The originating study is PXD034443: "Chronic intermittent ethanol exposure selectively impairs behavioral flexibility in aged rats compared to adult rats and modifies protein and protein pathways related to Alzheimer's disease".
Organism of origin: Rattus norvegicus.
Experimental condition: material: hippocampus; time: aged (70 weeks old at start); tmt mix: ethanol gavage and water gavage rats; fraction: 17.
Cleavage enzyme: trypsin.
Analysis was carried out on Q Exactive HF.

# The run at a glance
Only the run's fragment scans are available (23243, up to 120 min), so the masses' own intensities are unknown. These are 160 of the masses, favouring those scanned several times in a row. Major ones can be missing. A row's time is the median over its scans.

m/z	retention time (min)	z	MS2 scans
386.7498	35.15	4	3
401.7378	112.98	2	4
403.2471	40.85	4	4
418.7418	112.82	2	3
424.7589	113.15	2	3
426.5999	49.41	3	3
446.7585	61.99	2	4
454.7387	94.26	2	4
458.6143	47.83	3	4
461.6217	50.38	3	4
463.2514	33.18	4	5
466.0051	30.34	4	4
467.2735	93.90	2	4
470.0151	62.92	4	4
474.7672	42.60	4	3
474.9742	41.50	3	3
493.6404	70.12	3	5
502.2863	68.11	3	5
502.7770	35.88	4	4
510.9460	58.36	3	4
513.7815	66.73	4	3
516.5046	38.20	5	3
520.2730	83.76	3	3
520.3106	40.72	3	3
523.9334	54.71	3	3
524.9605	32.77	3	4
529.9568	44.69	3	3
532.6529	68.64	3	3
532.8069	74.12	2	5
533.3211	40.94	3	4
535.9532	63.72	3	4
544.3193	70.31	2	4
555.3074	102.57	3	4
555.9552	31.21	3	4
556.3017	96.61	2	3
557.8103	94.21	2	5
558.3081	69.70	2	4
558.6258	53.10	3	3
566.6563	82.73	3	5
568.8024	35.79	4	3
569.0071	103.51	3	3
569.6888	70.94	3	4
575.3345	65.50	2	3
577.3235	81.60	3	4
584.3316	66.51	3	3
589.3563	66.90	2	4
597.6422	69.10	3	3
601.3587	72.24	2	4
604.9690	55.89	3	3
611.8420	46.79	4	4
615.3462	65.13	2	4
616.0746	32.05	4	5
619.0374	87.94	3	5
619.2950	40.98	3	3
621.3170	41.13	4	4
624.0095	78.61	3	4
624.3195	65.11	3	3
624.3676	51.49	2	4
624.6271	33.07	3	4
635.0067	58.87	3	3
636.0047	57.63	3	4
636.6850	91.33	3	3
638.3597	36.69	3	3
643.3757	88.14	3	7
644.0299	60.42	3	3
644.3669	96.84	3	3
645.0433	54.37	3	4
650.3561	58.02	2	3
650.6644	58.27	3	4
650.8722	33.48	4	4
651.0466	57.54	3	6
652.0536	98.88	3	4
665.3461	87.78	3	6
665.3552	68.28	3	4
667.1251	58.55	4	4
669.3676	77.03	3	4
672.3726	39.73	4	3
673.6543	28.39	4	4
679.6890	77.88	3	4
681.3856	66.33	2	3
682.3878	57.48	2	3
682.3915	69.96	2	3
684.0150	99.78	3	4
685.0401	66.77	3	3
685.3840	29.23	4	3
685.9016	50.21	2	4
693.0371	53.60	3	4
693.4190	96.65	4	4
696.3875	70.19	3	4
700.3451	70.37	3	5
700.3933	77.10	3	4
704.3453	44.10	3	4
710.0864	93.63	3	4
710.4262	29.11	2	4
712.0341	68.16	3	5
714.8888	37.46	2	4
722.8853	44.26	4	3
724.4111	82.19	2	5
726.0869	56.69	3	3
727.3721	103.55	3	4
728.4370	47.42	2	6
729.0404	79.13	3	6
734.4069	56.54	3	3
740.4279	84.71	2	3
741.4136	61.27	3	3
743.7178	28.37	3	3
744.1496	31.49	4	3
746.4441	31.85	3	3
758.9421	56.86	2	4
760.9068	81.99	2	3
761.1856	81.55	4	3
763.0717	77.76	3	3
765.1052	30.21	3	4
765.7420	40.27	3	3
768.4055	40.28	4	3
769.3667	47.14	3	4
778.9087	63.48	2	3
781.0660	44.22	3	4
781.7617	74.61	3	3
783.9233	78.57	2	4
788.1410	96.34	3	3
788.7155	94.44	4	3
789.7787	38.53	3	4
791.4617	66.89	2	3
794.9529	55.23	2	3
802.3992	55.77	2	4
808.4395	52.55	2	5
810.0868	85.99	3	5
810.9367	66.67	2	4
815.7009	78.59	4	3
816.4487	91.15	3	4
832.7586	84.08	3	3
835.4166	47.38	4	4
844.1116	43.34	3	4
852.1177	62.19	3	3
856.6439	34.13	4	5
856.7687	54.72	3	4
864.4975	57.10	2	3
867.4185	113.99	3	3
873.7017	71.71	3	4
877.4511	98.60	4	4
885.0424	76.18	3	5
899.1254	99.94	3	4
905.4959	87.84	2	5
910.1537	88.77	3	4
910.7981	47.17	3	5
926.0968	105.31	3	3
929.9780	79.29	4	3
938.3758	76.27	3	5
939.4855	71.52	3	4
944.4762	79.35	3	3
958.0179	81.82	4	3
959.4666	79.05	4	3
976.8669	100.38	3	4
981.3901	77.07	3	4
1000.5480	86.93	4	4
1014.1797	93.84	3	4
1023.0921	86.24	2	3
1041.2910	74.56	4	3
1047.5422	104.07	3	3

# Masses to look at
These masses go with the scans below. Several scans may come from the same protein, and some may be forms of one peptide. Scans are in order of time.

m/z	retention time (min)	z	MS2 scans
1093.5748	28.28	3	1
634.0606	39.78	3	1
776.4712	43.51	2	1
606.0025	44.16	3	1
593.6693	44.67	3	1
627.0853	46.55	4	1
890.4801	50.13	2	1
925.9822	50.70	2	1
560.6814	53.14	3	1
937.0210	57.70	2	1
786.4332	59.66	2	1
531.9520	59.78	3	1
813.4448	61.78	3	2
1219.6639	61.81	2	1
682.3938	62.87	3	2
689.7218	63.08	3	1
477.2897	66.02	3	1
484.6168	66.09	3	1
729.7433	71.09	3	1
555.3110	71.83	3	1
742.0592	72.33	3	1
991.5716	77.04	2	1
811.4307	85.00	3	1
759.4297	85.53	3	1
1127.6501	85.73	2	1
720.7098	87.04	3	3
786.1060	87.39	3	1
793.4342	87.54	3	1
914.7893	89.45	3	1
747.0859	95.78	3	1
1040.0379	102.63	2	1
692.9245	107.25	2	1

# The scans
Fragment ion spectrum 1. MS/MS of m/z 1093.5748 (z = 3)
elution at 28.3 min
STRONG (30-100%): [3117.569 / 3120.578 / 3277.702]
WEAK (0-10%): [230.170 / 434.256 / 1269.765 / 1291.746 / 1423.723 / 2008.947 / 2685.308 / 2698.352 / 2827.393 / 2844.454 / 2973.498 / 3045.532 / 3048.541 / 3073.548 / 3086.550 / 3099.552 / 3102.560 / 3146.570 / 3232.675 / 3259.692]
Putative IDs: {"[+304.2071]-EGSGSSSTGEQK[+304.2071]EDQK[+304.2071]EEK[+304.2071] plus a sodium ion in place of a proton (+21.982 Da), site not determined": 0.40}
From: Stress-70 protein, mitochondrial (Hspa9, P48721), if the peptide is right
Annotation:
1269.765  y5
434.256  b1

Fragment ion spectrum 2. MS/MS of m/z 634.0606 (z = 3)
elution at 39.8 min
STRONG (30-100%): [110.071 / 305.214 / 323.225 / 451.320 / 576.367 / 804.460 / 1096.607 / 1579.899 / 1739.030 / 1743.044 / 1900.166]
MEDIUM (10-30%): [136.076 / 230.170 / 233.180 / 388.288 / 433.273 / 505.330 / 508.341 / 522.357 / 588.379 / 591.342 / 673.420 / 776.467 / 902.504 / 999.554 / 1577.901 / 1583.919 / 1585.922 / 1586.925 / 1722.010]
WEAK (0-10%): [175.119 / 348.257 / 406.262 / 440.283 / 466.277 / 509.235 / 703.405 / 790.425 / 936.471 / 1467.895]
Putative IDs: {"[+304.2071]-QVEELNK[+304.2071]K[+304.2071]": 0.90}
From: Nuclear mitotic apparatus protein 1 (Numa1, F1LW91)
Annotation:
1900.166  parent
451.320  y1
305.214  intact tag
999.554  b6-H2O
433.273  b1
790.425  b4
1467.895  y7

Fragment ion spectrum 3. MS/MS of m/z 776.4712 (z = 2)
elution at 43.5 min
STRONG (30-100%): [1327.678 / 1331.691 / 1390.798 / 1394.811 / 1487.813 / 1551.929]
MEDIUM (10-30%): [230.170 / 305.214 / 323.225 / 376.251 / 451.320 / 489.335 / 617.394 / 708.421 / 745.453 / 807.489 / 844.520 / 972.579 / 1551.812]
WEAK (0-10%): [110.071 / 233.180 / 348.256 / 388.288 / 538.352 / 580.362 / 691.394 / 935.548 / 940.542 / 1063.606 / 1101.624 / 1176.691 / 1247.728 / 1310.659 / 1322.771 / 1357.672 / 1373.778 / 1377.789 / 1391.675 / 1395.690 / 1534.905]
Putative IDs: {"[+304.2071]-ALQQVQEK[+304.2071]": 0.99}
From: Nuclear mitotic apparatus protein 1 (Numa1, F1LW91)
Annotation:
1551.929  parent
745.453  b4
376.251  b1
451.320  y1
844.520  b5
708.421  y3
617.394  b3
489.335  b2
305.214  intact tag
807.489  y4
972.579  b6
1101.624  b7
935.548  y5
580.362  y2
1176.691  y7
348.256  a1
1063.606  y6
691.394  y3-NH3

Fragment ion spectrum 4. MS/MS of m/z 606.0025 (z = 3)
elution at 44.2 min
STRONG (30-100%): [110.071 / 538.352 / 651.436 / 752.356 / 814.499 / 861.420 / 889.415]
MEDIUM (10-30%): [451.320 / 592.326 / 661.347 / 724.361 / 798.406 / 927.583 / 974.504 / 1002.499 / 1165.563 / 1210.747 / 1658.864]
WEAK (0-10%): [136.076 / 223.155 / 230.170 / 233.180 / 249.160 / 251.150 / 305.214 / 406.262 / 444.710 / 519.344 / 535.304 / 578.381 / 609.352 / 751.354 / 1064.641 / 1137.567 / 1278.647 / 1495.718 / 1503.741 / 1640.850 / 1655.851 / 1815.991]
Putative IDs: {"[+304.2071]-TEGC[+57.0215]HLYLSK[+304.2071]": 0.99}
From: Adenylyl cyclase-associated protein 2 (Cap2, P52481)
Annotation:
110.071  immonium H
752.356  b4
889.415  b5
861.420  a5
814.499  y4
538.352  y2
651.436  y3
1002.499  b6
724.361  a4
451.320  y1
592.326  b3
1165.563  b7
974.504  a6
927.583  y5
535.304  b2
406.262  b1
305.214  intact tag
1137.567  a7
136.076  immonium Y
1815.991  parent
251.150  internal HL
1278.647  b8
223.155  internal HL-CO
1064.641  y6

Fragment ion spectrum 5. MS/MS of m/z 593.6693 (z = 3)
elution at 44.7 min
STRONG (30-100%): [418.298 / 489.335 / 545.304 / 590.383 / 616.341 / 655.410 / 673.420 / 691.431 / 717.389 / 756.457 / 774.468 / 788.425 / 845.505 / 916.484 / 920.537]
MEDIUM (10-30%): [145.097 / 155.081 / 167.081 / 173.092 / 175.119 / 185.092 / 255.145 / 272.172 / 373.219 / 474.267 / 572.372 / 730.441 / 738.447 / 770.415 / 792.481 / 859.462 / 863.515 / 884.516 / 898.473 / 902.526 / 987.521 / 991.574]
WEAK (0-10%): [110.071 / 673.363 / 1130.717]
Putative IDs: {"[+304.2071]-IATTTAGAATAATTPR": 0.99}
From: Nuclear mitotic apparatus protein 1 (Numa1, F1LW91)
Annotation:
774.468  b5-H2O
717.389  y7
916.484  y10
788.425  y8
616.341  y6
845.505  b6-H2O
545.304  y5
920.537  b7
673.420  b4-H2O
489.335  b2
590.383  b3
418.298  b1
691.431  b4
792.481  b5
255.145  y2-NH3
474.267  y4
898.473  y10-H2O
863.515  b6
987.521  y11
859.462  y9
272.172  y2
173.092  internal AT
770.415  y8-H2O
572.372  b3-H2O
991.574  b8
145.097  internal AT-CO
902.526  b7-H2O
155.081  internal AT-H2O
175.119  y1
373.219  y3

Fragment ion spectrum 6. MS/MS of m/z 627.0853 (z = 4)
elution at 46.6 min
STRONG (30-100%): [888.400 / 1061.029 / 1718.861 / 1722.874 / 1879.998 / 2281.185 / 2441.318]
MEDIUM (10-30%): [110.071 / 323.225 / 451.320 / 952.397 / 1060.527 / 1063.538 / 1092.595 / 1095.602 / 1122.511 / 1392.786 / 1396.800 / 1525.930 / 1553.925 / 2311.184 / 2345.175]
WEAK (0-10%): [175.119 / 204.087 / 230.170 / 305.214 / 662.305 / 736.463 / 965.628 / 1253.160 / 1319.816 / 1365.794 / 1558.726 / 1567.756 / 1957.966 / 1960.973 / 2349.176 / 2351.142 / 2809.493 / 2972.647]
Putative IDs: no confident match

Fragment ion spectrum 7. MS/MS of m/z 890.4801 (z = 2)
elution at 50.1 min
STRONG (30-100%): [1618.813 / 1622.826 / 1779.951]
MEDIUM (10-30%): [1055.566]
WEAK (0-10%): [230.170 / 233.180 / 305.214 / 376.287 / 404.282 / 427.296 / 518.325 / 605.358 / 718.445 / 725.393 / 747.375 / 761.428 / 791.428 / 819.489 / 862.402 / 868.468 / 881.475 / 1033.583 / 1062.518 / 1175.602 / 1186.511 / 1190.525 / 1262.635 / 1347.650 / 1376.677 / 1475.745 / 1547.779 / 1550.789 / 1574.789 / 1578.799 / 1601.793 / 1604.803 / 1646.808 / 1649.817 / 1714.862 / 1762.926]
Putative IDs: {"[+304.2071]-VNSITVDNC[+57.0215]K[+304.2071] plus a sodium ion in place of a proton (+21.982 Da), site not determined": 0.40}
From: Adenylyl cyclase-associated protein 2 (Cap2, P52481), if the peptide is right
Annotation:
1779.951  parent
1055.566  b7
1376.677  y9
404.282  b1
305.214  intact tag
1062.518  y6
725.393  y3
881.475  parent-H2O^2
1262.635  y8
376.287  a1
605.358  b3
819.489  b5
862.402  y4
718.445  b4
1175.602  y7
518.325  b2

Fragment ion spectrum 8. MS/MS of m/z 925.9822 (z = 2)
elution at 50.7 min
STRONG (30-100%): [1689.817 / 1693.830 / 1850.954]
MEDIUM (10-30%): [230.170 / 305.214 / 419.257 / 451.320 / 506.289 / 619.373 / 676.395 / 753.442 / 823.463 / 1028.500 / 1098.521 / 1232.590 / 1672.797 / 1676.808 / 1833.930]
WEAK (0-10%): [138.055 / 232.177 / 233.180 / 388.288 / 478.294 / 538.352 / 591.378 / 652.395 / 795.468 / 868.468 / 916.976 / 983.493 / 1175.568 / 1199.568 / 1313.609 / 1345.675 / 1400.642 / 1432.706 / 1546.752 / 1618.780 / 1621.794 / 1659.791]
Putative IDs: {"[+304.2071]-NSLGFC[+57.0215]DTNSK[+304.2071]": 0.99}
From: Complement C1q subcomponent subunit A (C1qa, P31720)
Annotation:
1850.954  parent
1098.521  b7
753.442  y4
1232.590  y8
619.373  b3
419.257  b1
506.289  b2
823.463  b5
451.320  y1
305.214  intact tag
676.395  b4
1028.500  y6
538.352  y2
1432.706  y10
1313.609  b9
652.395  y3
868.468  y5
591.378  a3
1175.568  y7
983.493  b6
795.468  a5
1400.642  b10
1199.568  b8
1345.675  y9
916.976  parent-H2O^2
478.294  a2

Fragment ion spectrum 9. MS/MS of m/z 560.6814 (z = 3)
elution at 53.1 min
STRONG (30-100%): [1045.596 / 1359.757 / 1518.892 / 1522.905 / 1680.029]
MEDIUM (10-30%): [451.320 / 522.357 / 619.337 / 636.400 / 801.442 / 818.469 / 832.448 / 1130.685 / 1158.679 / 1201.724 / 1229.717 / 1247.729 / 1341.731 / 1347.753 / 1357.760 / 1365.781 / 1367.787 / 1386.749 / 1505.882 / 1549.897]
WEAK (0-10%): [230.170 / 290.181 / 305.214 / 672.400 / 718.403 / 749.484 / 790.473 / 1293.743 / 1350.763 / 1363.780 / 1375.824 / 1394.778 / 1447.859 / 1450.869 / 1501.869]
Putative IDs: {"[+304.2071]-LRDEINLAK[+304.2071]": 0.99}
From: Stromal interaction molecule 1 (Stim1, P84903)
Annotation:
1680.029  parent
1045.596  b6
451.320  y1
522.357  y2
1130.685  a7
1229.717  b8
1158.679  b7
818.469  b4
801.442  b4-NH3
1201.724  a8
305.214  intact tag
749.484  y4
790.473  a4
672.400  b3-NH3

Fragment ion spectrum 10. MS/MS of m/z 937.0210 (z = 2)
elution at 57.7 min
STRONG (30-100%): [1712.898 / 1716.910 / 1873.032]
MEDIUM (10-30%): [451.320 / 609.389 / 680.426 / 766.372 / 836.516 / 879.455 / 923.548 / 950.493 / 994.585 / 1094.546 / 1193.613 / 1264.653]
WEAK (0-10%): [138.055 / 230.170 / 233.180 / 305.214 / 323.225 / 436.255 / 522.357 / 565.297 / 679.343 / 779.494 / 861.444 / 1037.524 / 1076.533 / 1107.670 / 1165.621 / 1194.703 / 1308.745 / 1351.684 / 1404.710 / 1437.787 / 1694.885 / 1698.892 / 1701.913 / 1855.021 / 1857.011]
Putative IDs: {"[+304.2071]-MENSLASGVASAK[+304.2071]": 0.99}
From: Spliceosome associated factor 3, U4/U6 recycling protein (Sart3, D3ZAS8)
Annotation:
1873.032  parent
950.493  b6
451.320  y1
879.455  b5
680.426  y4
923.548  y7
766.372  b4
609.389  y3
1193.613  b9
994.585  y8
836.516  y6
1264.653  b10
1094.546  b8
436.255  b1
305.214  intact tag
679.343  b3
522.357  y2
565.297  b2
1037.524  b7
1351.684  b11
1107.670  y9
779.494  y5
1308.745  y11
1165.621  a9
1194.703  y10
1437.787  y12
1404.710  b12-H2O
1076.533  b8-H2O
861.444  b5-H2O

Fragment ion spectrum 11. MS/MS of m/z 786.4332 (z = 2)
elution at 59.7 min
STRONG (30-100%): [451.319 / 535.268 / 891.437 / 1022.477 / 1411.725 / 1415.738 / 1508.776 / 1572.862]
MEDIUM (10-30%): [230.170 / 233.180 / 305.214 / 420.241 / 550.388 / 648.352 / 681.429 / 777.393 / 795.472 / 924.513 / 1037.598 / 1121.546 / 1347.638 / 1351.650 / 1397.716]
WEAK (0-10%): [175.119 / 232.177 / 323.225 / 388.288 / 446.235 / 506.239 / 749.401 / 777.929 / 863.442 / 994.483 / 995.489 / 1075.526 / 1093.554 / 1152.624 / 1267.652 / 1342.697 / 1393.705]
Putative IDs: {"[+304.2071]-DDIENMVK[+304.2071]": 0.99}
From: Stress-70 protein, mitochondrial (Hspa9, P48721)
Annotation:
535.268  b2
451.319  y1
891.437  b5
1022.477  b6
1121.546  b7
777.393  b4
550.388  y2
795.472  y4
648.352  b3
420.241  b1
681.429  y3
924.513  y5
305.214  intact tag
1037.598  y6
1152.624  y7
863.442  a5
994.483  a6
749.401  a4
1093.554  a7

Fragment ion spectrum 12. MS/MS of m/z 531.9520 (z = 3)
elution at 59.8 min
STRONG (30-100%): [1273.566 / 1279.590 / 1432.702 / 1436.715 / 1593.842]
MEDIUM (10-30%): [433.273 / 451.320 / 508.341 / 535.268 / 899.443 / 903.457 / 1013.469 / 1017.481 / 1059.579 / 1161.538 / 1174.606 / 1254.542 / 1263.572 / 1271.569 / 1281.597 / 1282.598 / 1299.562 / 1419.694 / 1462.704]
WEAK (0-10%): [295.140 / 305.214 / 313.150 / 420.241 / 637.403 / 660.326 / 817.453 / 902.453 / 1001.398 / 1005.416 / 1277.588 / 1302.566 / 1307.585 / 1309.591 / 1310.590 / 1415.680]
Putative IDs: {"[+304.2071]-DDIENMVK[+304.2071] with a sodium ion in place of a proton (+21.982 Da); the site is not settled": 0.25}
From: Stress-70 protein, mitochondrial (Hspa9, P48721), if the peptide is right
Annotation:
1593.842  parent
1059.579  y6
535.268  b2
451.320  y1
1174.606  y7
305.214  intact tag
420.241  b1

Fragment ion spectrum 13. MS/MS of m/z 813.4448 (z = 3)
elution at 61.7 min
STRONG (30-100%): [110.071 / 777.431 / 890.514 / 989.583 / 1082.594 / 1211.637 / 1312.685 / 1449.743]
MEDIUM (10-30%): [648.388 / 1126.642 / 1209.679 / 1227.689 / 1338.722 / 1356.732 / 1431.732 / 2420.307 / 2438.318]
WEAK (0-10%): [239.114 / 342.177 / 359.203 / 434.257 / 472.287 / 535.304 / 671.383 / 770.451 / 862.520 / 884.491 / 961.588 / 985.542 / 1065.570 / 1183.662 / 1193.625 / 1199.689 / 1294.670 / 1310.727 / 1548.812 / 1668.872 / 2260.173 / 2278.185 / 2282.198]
Putative IDs: {"[+304.2071]-ETIELVHTEPTNVAQLPSR": 0.99}
From: Twinfilin actin-binding protein 2 (Twf2, A0A8I6A2H9)
Annotation:
1082.594  y10
890.514  b5
777.431  b4
989.583  b6
110.071  immonium H
1312.685  y12
1449.743  y13
1211.637  y11
1431.732  y13-H2O
2438.318  parent
1126.642  b7
1209.679  b8-H2O
1338.722  b9-H2O
648.388  b3
1227.689  b8
1356.732  b9
671.383  y6
359.203  y3
535.304  b2
884.491  y8
985.542  y9
1548.812  y14
239.114  internal HT
1199.689  a8
1294.670  y12-H2O
770.451  y7
1193.625  y11-H2O
961.588  a6
434.257  b1
342.177  y3-NH3
1668.872  b12
862.520  a5
1065.570  y10-NH3
472.287  y4

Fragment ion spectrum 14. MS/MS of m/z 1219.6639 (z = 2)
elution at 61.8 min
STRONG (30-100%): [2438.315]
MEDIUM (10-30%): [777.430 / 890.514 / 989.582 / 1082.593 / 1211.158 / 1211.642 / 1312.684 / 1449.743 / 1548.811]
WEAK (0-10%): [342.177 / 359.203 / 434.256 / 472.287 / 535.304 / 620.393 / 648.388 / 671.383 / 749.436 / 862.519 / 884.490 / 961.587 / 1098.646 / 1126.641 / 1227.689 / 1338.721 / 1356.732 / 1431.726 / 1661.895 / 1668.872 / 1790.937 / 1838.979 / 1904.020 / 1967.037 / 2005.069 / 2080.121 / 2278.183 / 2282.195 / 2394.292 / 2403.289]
The same neutral mass as scan 13, in a different charge state and at about the same time. Recurring here: scan 13's y4, y6, y8, y10, y11, y12, y13 and y14.
Putative IDs: {"[+304.2071]-ETIELVHTEPTNVAQLPSR": 0.99}
From: Twinfilin actin-binding protein 2 (Twf2, A0A8I6A2H9)
Annotation:
2438.315  parent
1449.743  y13
1082.593  y10
989.582  b6
890.514  b5
777.430  b4
1312.684  y12
1211.642  y11
1211.158  parent-NH3^2
1548.811  y14
434.256  b1
1661.895  y15
1126.641  b7
648.388  b3
1356.732  b9
535.304  b2
1790.937  y16
359.203  y3
1967.037  b15
2005.069  y18
1431.726  y13-H2O
671.383  y6
1227.689  b8
2080.121  b16
1338.721  b9-H2O
1838.979  b14
862.519  a5
620.393  a3
472.287  y4
1904.020  y17
1668.872  b12
749.436  a4
961.587  a6
1098.646  a7
884.490  y8
342.177  y3-NH3

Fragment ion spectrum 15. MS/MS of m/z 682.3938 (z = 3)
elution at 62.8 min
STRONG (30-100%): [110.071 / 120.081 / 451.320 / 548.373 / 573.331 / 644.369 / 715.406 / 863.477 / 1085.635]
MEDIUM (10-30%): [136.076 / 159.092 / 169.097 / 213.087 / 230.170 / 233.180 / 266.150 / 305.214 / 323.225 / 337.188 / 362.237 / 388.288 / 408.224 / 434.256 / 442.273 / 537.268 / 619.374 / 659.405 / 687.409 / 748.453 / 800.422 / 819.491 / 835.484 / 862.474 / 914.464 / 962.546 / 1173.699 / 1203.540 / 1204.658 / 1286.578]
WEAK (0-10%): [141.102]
Putative IDs: {"[+304.2071]-GPNAAFVPPAAAEPK[+304.2071]": 0.99}
From: Proto-oncogene tyrosine-protein kinase Src (Src, Q9WUD9)
Annotation:
548.373  y2
715.406  b5
120.081  immonium F
644.369  b4
451.320  y1
573.331  b3
305.214  intact tag
862.474  b6
537.268  internal PPAAAE
337.188  internal PPAA
169.097  internal PA
266.150  internal PPA
819.491  y5
362.237  b1
748.453  y4
408.224  internal PPAAA
687.409  a5
659.405  y3-H2O
141.102  internal PA-CO

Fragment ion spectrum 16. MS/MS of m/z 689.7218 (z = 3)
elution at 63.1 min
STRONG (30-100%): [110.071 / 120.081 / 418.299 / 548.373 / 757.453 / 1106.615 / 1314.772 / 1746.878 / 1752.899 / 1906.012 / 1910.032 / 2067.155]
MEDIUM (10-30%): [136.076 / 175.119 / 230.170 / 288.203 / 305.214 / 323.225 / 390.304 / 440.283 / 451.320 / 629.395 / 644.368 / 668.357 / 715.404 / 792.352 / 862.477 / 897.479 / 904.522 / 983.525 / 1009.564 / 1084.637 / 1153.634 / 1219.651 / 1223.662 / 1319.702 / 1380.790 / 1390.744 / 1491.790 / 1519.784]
Putative IDs: no reliable match

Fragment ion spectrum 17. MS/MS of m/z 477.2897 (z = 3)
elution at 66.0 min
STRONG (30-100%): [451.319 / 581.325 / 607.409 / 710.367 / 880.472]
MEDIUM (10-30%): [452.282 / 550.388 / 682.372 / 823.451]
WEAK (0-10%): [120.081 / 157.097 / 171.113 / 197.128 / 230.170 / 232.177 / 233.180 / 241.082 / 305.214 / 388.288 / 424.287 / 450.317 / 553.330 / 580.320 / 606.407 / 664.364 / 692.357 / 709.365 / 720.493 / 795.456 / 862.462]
Putative IDs: {"[+304.2071]-FEELGVK[+304.2071]": 0.99}
From: Lactoylglutathione lyase (Glo1, Q6P7Q4)
Annotation:
710.367  b3
451.319  y1
581.325  b2
607.409  y3
880.472  b5
452.282  b1
682.372  a3
550.388  y2
823.451  b4
305.214  intact tag
692.357  b3-H2O
424.287  a1
553.330  a2
795.456  a4
720.493  y4
157.097  internal GV
862.462  b5-H2O
120.081  immonium F
171.113  internal LG

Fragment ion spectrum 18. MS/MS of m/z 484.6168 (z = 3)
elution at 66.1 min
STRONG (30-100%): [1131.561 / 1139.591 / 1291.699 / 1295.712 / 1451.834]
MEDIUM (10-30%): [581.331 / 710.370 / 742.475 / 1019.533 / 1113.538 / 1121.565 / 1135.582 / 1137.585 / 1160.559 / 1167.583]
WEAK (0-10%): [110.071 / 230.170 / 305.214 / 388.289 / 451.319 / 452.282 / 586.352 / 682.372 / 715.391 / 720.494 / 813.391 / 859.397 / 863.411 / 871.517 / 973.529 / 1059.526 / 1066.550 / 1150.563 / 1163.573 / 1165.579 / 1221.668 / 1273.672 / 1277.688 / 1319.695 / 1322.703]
Putative IDs: {"[+304.2071]-FEELGVK[+304.2071] plus a sodium ion in place of a proton (+21.982 Da), site not determined": 0.40}
From: Lactoylglutathione lyase (Glo1, Q6P7Q4), if the peptide is right
Annotation:
1451.834  parent
581.331  b2
305.214  intact tag
451.319  y1
871.517  y5
452.282  b1
720.494  y4

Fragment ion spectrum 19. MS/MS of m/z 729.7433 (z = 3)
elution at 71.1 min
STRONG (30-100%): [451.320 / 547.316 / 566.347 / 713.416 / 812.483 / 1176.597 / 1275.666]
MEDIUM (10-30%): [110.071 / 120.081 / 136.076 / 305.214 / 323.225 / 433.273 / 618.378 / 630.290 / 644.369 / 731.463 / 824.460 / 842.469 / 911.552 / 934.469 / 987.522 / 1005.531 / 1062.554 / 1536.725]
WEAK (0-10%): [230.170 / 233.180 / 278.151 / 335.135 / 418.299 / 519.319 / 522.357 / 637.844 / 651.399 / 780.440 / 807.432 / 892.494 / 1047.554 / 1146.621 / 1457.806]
Putative IDs: {"[+304.2071]-QNPPTYGNVVVFDK[+304.2071] with an M+1 precursor": 0.99}
From: Complement C1q subcomponent subunit A (C1qa, P31720)
Annotation:
547.316  b2
713.416  y3
1275.666  b9
451.320  y1
812.483  y4
566.347  y2
1176.597  b8
136.076  immonium Y
824.460  b5-H2O
842.469  b5
120.081  immonium F
911.552  y5
987.522  b6-H2O
630.290  internal PPTYGN
433.273  b1
1062.554  b7
644.369  b3
305.214  intact tag
1005.531  b6
519.319  a2
335.135  internal YGN

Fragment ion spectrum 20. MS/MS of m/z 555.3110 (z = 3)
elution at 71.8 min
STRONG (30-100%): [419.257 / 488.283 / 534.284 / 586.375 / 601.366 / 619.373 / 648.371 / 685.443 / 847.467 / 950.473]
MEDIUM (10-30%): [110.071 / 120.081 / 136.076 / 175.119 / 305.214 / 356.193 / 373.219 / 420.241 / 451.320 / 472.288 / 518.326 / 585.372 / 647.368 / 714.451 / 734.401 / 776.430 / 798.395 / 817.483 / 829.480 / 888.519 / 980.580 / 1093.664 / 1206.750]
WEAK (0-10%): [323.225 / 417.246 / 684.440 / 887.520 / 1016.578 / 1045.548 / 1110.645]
Putative IDs: {"[+304.2071]-NVTDTDILALER": 0.99}
From: G protein-coupled receptor 89 (Predicted), isoform CRA_b (Gpr89b, A6K3A0)
Annotation:
601.366  y5
950.473  b6
619.373  b3
419.257  b1
488.283  y4
518.326  b2
175.119  y1
714.451  y6
734.401  b4
829.480  y7
305.214  intact tag
1045.548  y9
417.246  y3
Looks chimeric with: [+304.2071]-DNIQAMVIVPTR (3+, m/z 554.32): y3 373.219, y4 472.288, b2 534.284, y5 585.372, b3 647.368, y6 684.440

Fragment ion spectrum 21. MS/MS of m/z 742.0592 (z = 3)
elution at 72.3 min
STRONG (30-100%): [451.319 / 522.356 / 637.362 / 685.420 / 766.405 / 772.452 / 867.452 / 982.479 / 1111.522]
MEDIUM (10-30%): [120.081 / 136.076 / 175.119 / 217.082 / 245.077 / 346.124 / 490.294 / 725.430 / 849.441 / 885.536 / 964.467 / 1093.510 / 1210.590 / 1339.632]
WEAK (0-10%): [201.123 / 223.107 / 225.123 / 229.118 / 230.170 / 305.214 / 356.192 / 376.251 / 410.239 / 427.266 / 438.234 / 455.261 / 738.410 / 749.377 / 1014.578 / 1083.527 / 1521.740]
Putative IDs: {"[+304.2071]-ANFETDEVELSYAK[+304.2071]": 0.99}
From: Heterogeneous nuclear ribonucleoprotein U (Hnrnpu, Q6IMY8)
Annotation:
1111.522  b7
766.405  b4
522.356  y2
982.479  b6
451.319  y1
772.452  y4
637.362  b3
867.452  b5
685.420  y3
964.467  b6-H2O
490.294  b2
1210.590  b8
1093.510  b7-H2O
245.077  internal DE
136.076  immonium Y
849.441  b5-H2O
346.124  internal ETD
1339.632  b9
885.536  y5
217.082  internal TD
120.081  immonium F
1083.527  a7
229.118  internal EV
376.251  b1
1014.578  y6
749.377  b4-NH3
738.410  a4
305.214  intact tag
201.123  internal LS
1521.740  b11-H2O

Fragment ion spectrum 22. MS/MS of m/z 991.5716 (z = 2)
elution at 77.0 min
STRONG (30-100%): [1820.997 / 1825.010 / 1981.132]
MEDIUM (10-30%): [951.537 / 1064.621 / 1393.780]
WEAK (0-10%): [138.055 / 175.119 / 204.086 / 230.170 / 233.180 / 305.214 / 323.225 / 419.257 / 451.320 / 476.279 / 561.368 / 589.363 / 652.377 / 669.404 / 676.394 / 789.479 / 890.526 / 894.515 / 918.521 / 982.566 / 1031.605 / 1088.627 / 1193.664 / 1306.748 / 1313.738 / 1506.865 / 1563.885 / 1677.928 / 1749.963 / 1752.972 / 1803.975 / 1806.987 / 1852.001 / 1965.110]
Putative IDs: {"[+304.2071]-NGISLELGPQPQGVLR": 0.99}
From: N-acyl-aromatic-L-amino acid amidohydrolase (carboxylate-forming) (Acy3, Q5M876)
Annotation:
1393.780  y13
951.537  y9
1064.621  y10
918.521  b6
1563.885  y15
589.363  b3
1031.605  b7
669.404  y6
1193.664  y11
1088.627  b8
894.515  y8
676.394  b4
175.119  y1
419.257  b1
1313.738  b10
1306.748  y12
982.566  parent-H2O^2
476.279  b2
561.368  a3
789.479  b5
652.377  y6-NH3
305.214  intact tag
1506.865  y14
890.526  a6

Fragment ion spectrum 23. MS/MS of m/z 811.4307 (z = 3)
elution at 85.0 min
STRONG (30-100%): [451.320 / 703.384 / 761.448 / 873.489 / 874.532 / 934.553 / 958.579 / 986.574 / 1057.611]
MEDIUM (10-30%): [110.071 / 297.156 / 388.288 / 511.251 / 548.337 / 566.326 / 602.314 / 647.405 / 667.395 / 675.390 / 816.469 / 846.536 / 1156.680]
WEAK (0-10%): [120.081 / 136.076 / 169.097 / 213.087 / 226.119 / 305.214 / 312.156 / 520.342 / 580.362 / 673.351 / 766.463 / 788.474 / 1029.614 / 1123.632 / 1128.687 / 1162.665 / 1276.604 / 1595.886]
Putative IDs: {"[+304.2071]-GFGHIGIAVPDVYEAC[+47.9847]K[+304.2071]": 0.90}
From: Lactoylglutathione lyase (Glo1, Q6P7Q4)
Annotation:
451.320  y1
873.489  b6
703.384  b4
1057.611  b8
986.574  b7
958.579  a7
816.469  b5
675.390  a4
602.314  y2
110.071  immonium H
566.326  b3
1156.680  b9
305.214  intact tag
213.087  internal PD
312.156  internal VPD
1276.604  y8
1128.687  a9
673.351  y3
788.474  a5
1029.614  a8
136.076  immonium Y
120.081  immonium F

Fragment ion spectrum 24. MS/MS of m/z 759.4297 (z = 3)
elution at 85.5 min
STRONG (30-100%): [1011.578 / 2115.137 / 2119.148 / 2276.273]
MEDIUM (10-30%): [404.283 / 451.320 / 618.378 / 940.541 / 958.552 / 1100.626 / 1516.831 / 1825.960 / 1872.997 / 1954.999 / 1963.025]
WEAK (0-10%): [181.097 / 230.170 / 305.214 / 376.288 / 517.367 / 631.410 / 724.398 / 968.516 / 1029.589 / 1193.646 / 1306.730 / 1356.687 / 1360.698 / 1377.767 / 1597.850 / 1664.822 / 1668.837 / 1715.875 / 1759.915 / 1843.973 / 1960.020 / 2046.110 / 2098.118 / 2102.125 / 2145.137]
Putative IDs: unidentified

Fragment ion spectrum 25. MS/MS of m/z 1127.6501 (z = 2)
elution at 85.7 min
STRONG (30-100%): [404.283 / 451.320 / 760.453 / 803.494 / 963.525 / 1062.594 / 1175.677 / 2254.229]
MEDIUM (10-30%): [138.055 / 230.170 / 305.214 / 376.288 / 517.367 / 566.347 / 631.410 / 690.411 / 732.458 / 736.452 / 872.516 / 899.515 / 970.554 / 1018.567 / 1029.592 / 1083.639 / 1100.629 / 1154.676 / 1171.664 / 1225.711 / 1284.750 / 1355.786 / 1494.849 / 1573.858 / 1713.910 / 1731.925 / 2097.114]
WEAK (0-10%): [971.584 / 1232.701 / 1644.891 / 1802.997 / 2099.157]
Putative IDs: {"[+304.2071]-VINEPTAAALAYGLDK[+304.2071]": 0.99}
From: Stress-70 protein, mitochondrial (Hspa9, P48721)
Annotation:
760.453  b4
404.283  b1
451.320  y1
1494.849  y12
736.452  y4
899.515  y5
970.554  y6
517.367  b2
1171.664  b9
305.214  intact tag
1100.629  b8
631.410  b3
376.288  a1
1083.639  y7
1154.676  y8
1284.750  b10
732.458  a4
1355.786  b11
566.347  y2
1029.592  b7
1225.711  y9

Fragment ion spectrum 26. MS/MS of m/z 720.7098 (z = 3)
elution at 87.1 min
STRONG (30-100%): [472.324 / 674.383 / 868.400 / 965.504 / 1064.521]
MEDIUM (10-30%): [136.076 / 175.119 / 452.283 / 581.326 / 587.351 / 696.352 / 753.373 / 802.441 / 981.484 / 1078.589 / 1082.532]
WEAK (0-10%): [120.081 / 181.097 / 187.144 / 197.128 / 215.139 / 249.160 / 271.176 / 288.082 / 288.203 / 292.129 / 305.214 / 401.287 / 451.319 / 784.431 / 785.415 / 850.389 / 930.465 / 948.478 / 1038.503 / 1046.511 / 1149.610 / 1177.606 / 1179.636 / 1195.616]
Putative IDs: {"[+304.2071]-FEDGDLTLYQSN[+0.9840]AILR": 0.99}
From: Glutathione S-transferase P (Gstp1, P04906)
Annotation:
868.400  b5
965.504  y8
1064.521  b7-H2O
472.324  y4
674.383  y6
802.441  y7
1082.532  b7
136.076  immonium Y
981.484  b6
587.351  y5
696.352  b3
581.326  b2
1078.589  y9
175.119  y1
452.283  b1
753.373  b4
785.415  y7-NH3
850.389  b5-H2O
1179.636  y10
288.203  y2
784.431  y7-H2O
187.144  internal LT-CO
1195.616  b8
197.128  internal LT-H2O
271.176  y2-NH3
1177.606  b8-H2O
401.287  y3
292.129  internal YQ
120.081  immonium F
948.478  y8-NH3
215.139  internal LT
288.082  internal DGD
305.214  intact tag

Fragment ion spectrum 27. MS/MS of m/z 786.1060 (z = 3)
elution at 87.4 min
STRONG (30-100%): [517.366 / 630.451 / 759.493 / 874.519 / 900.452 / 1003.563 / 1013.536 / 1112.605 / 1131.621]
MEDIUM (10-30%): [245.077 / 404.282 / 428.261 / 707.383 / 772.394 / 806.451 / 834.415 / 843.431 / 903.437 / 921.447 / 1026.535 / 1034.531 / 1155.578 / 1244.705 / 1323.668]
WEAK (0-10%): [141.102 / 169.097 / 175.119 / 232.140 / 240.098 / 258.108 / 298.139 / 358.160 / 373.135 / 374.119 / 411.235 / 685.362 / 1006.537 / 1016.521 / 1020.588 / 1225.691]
Putative IDs: {"[+304.2071]-VIIEDEQLVLGASQEPVGR": 0.99}
From: Twinfilin actin-binding protein 2 (Twf2, A0A8I6A2H9)
Annotation:
900.452  y9
1013.536  y10
874.519  b5
759.493  b4
630.451  b3
1003.563  b6
1131.621  b7
517.366  b2
1112.605  y11
428.261  y4
1244.705  b8
772.394  y7
245.077  internal ED
843.431  y8
404.282  b1
685.362  y6
373.135  internal DEQ
1225.691  y12
358.160  internal IED
258.108  internal EQ
240.098  internal EQ-H2O
411.235  y4-NH3
175.119  y1
232.140  y2
374.119  internal EDE

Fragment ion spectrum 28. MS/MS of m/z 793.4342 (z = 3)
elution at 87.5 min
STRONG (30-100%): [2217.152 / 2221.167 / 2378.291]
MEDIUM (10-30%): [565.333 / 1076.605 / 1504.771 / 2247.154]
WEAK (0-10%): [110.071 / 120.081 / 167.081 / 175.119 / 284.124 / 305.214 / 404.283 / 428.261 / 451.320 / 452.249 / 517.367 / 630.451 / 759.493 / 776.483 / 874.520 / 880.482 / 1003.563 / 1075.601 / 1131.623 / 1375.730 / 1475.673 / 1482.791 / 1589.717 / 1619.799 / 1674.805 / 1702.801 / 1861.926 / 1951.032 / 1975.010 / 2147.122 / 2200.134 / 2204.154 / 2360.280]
Putative IDs: unknown

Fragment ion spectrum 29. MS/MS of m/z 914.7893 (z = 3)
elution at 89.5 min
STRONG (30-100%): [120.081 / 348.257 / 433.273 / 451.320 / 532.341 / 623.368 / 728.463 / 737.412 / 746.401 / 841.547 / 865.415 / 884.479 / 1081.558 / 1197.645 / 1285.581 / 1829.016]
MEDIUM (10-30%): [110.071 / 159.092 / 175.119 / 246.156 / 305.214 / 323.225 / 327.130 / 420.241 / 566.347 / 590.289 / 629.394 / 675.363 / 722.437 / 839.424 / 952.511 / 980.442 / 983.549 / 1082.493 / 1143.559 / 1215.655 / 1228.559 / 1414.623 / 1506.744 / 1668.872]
Putative IDs: {"[+304.2071]-QVPVLDDGSLEGFTDFQGSAEAR": 0.99}
From: Tapasin-related protein (Tapbpl, A6ILT2)
Annotation:
532.341  b2
728.463  b4
1285.581  y12
120.081  immonium F
865.415  y8
1197.645  b9-H2O
841.547  b5
433.273  b1
1414.623  y13
980.442  y9
590.289  y6
305.214  intact tag
1215.655  b9
629.394  b3
1228.559  y11
175.119  y1
246.156  y2

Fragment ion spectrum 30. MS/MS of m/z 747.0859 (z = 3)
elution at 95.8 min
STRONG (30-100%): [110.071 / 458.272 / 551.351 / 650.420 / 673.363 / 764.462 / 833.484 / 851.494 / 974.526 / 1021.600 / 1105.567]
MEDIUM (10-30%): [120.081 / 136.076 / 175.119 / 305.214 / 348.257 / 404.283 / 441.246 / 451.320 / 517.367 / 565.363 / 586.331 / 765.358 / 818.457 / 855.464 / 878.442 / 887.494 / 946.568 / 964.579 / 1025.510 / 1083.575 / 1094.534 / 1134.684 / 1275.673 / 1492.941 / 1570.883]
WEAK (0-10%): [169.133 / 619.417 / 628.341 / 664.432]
Putative IDs: {"[+304.2071]-VFVNSLGLMSTLSQPVSR": 0.99}
From: A-kinase anchor protein SPHKAP (Sphkap, P0C6C0)
Annotation:
1021.600  b7
851.494  b5
974.526  y9
673.363  y6
833.484  b5-H2O
650.420  b3
1105.567  y10
764.462  b4
458.272  y4
551.351  b2
404.283  b1
887.494  y8
120.081  immonium F
1275.673  y12
946.568  b6-H2O
1134.684  b8
964.579  b6
175.119  y1
586.331  y5
441.246  y4-NH3
305.214  intact tag

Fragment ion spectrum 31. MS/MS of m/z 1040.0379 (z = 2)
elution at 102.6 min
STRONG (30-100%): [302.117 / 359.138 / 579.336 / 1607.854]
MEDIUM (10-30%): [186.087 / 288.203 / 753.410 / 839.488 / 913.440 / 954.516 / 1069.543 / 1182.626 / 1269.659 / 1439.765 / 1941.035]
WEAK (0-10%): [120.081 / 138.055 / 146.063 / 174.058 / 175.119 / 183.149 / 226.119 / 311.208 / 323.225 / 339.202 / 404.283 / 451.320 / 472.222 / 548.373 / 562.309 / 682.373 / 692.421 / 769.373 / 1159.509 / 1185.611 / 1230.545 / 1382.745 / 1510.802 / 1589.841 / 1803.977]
Putative IDs: {"[+42.0106]-MQGLPAGLSLDDFIPGHLR": 0.99}
From: Vinexin (Sorbs3, A6HTJ5)
Annotation:
1607.854  y15
359.138  b3
579.336  y5
302.117  b2
1269.659  y11
839.488  y7
186.087  internal QG
954.516  y8
1439.765  y13
1069.543  y9
288.203  y2
1182.626  y10
174.058  b1
1510.802  y14
120.081  immonium F
226.119  internal PAG
175.119  y1
562.309  y5-NH3
472.222  b4
1589.841  y15-H2O
1382.745  y12
339.202  internal GLPA
692.421  y6
146.063  a1

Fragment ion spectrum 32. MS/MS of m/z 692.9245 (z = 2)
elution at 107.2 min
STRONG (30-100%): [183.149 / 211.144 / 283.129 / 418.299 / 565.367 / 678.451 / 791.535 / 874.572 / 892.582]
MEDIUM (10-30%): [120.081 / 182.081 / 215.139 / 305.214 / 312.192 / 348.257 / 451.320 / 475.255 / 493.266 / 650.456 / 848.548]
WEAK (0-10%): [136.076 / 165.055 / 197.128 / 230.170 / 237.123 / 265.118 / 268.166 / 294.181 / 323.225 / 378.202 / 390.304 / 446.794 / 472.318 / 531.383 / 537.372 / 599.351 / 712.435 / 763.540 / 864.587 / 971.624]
Putative IDs: {"[+304.2071]-LFILTPLTY": 0.99}
From: Vacuolar fusion protein MON1 homolog (Mon1a, B1WC06)
Annotation:
678.451  b3
565.367  b2
791.535  b4
874.572  b5-H2O
183.149  internal PL-CO
892.582  b5
418.299  b1
211.144  internal PL
283.129  y2
312.192  internal LTP
182.081  y1
120.081  immonium F
650.456  a3
215.139  internal LT
493.266  y4
305.214  intact tag
475.255  y4-H2O
390.304  a1
136.076  immonium Y
294.181  internal LTP-H2O
378.202  y3-H2O
265.118  y2-H2O
197.128  internal LT-H2O
537.372  a2
763.540  a4
864.587  a5
971.624  b6-H2O

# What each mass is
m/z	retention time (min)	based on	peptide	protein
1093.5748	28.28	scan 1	[+304.2071]-EGSGSSSTGEQK[+304.2071]EDQK[+304.2071]EEK[+304.2071] with a sodium ion in place of a proton (+21.982 Da); the site is not settled (only a guess)	Hspa9, if the peptide is right
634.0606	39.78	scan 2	[+304.2071]-QVEELNK[+304.2071]K[+304.2071]	Numa1
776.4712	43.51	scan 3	[+304.2071]-ALQQVQEK[+304.2071]	Numa1
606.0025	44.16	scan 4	[+304.2071]-TEGC[+57.0215]HLYLSK[+304.2071]	Cap2
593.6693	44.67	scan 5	[+304.2071]-IATTTAGAATAATTPR	Numa1
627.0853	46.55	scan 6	unknown	-
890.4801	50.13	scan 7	[+304.2071]-VNSITVDNC[+57.0215]K[+304.2071] plus a sodium ion in place of a proton (+21.982 Da), site not determined (only a guess)	Cap2, if the peptide is right
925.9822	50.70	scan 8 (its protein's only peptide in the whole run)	[+304.2071]-NSLGFC[+57.0215]DTNSK[+304.2071]	C1qa (rests on one peptide)
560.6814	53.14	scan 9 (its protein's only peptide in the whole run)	[+304.2071]-LRDEINLAK[+304.2071]	Stim1 (rests on one peptide)
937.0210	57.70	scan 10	[+304.2071]-MENSLASGVASAK[+304.2071]	Sart3
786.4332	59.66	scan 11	[+304.2071]-DDIENMVK[+304.2071]	Hspa9
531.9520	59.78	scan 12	[+304.2071]-DDIENMVK[+304.2071] + a sodium ion in place of a proton (+21.982 Da) (site open) (only a guess)	Hspa9, if the peptide is right
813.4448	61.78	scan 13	[+304.2071]-ETIELVHTEPTNVAQLPSR	Twf2
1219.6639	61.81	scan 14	[+304.2071]-ETIELVHTEPTNVAQLPSR	Twf2
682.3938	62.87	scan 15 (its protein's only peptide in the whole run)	[+304.2071]-GPNAAFVPPAAAEPK[+304.2071]	Src (rests on one peptide)
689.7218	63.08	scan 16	unknown	-
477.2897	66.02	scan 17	[+304.2071]-FEELGVK[+304.2071]	Glo1
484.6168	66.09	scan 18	[+304.2071]-FEELGVK[+304.2071] with a sodium ion in place of a proton (+21.982 Da) (unlocalised) (only a guess)	Glo1, if the peptide is right
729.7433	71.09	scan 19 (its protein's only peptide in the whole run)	[+304.2071]-QNPPTYGNVVVFDK[+304.2071] with an M+1 precursor	C1qa (rests on one peptide)
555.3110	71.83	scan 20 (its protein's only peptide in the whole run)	[+304.2071]-NVTDTDILALER	Gpr89b (rests on one peptide)
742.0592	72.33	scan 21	[+304.2071]-ANFETDEVELSYAK[+304.2071]	Hnrnpu
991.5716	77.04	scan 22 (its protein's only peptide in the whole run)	[+304.2071]-NGISLELGPQPQGVLR	Acy3 (rests on one peptide)
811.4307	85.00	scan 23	[+304.2071]-GFGHIGIAVPDVYEAC[+47.9847]K[+304.2071]	Glo1
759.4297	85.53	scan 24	unknown	-
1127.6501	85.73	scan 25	[+304.2071]-VINEPTAAALAYGLDK[+304.2071]	Hspa9
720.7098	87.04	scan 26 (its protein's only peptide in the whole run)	[+304.2071]-FEDGDLTLYQSN[+0.9840]AILR	Gstp1 (rests on one peptide)
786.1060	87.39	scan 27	[+304.2071]-VIIEDEQLVLGASQEPVGR	Twf2
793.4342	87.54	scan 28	unknown	-
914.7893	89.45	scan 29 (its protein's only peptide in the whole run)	[+304.2071]-QVPVLDDGSLEGFTDFQGSAEAR	Tapbpl (rests on one peptide)
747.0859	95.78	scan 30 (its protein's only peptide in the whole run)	[+304.2071]-VFVNSLGLMSTLSQPVSR	Sphkap (rests on one peptide)
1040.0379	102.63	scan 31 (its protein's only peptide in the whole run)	[+42.0106]-MQGLPAGLSLDDFIPGHLR	Sorbs3 (rests on one peptide)
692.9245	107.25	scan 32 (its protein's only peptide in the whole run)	[+304.2071]-LFILTPLTY	Mon1a (rests on one peptide)

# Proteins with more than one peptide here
- Scans 2, 3 and 5: 3 peptides of Nuclear mitotic apparatus protein 1 (Numa1, F1LW91). These scans cover residues 873-880, 1544-1551 and 2084-2099 of its 2106 residues.
- Scans 8 and 19: 2 peptides of Complement C1q subcomponent subunit A (C1qa, P31720). These scans cover residues 122-135 and 185-195 of its 245 residues.
- Scans 11 and 25: 2 peptides of Stress-70 protein, mitochondrial (Hspa9, P48721). These scans cover residues 219-234 and 556-563 of its 679 residues. Scans 1 and 12 may belong here too.
- Scans 13, 14 and 27: 2 peptides of Twinfilin actin-binding protein 2 (Twf2, A0A8I6A2H9). These scans cover residues 31-49 and 211-229 of its 350 residues.
- Scans 17 and 23: 2 peptides of Lactoylglutathione lyase (Glo1, Q6P7Q4). These scans cover residues 124-140 and 142-148 of its 184 residues. Scan 18 may belong here too.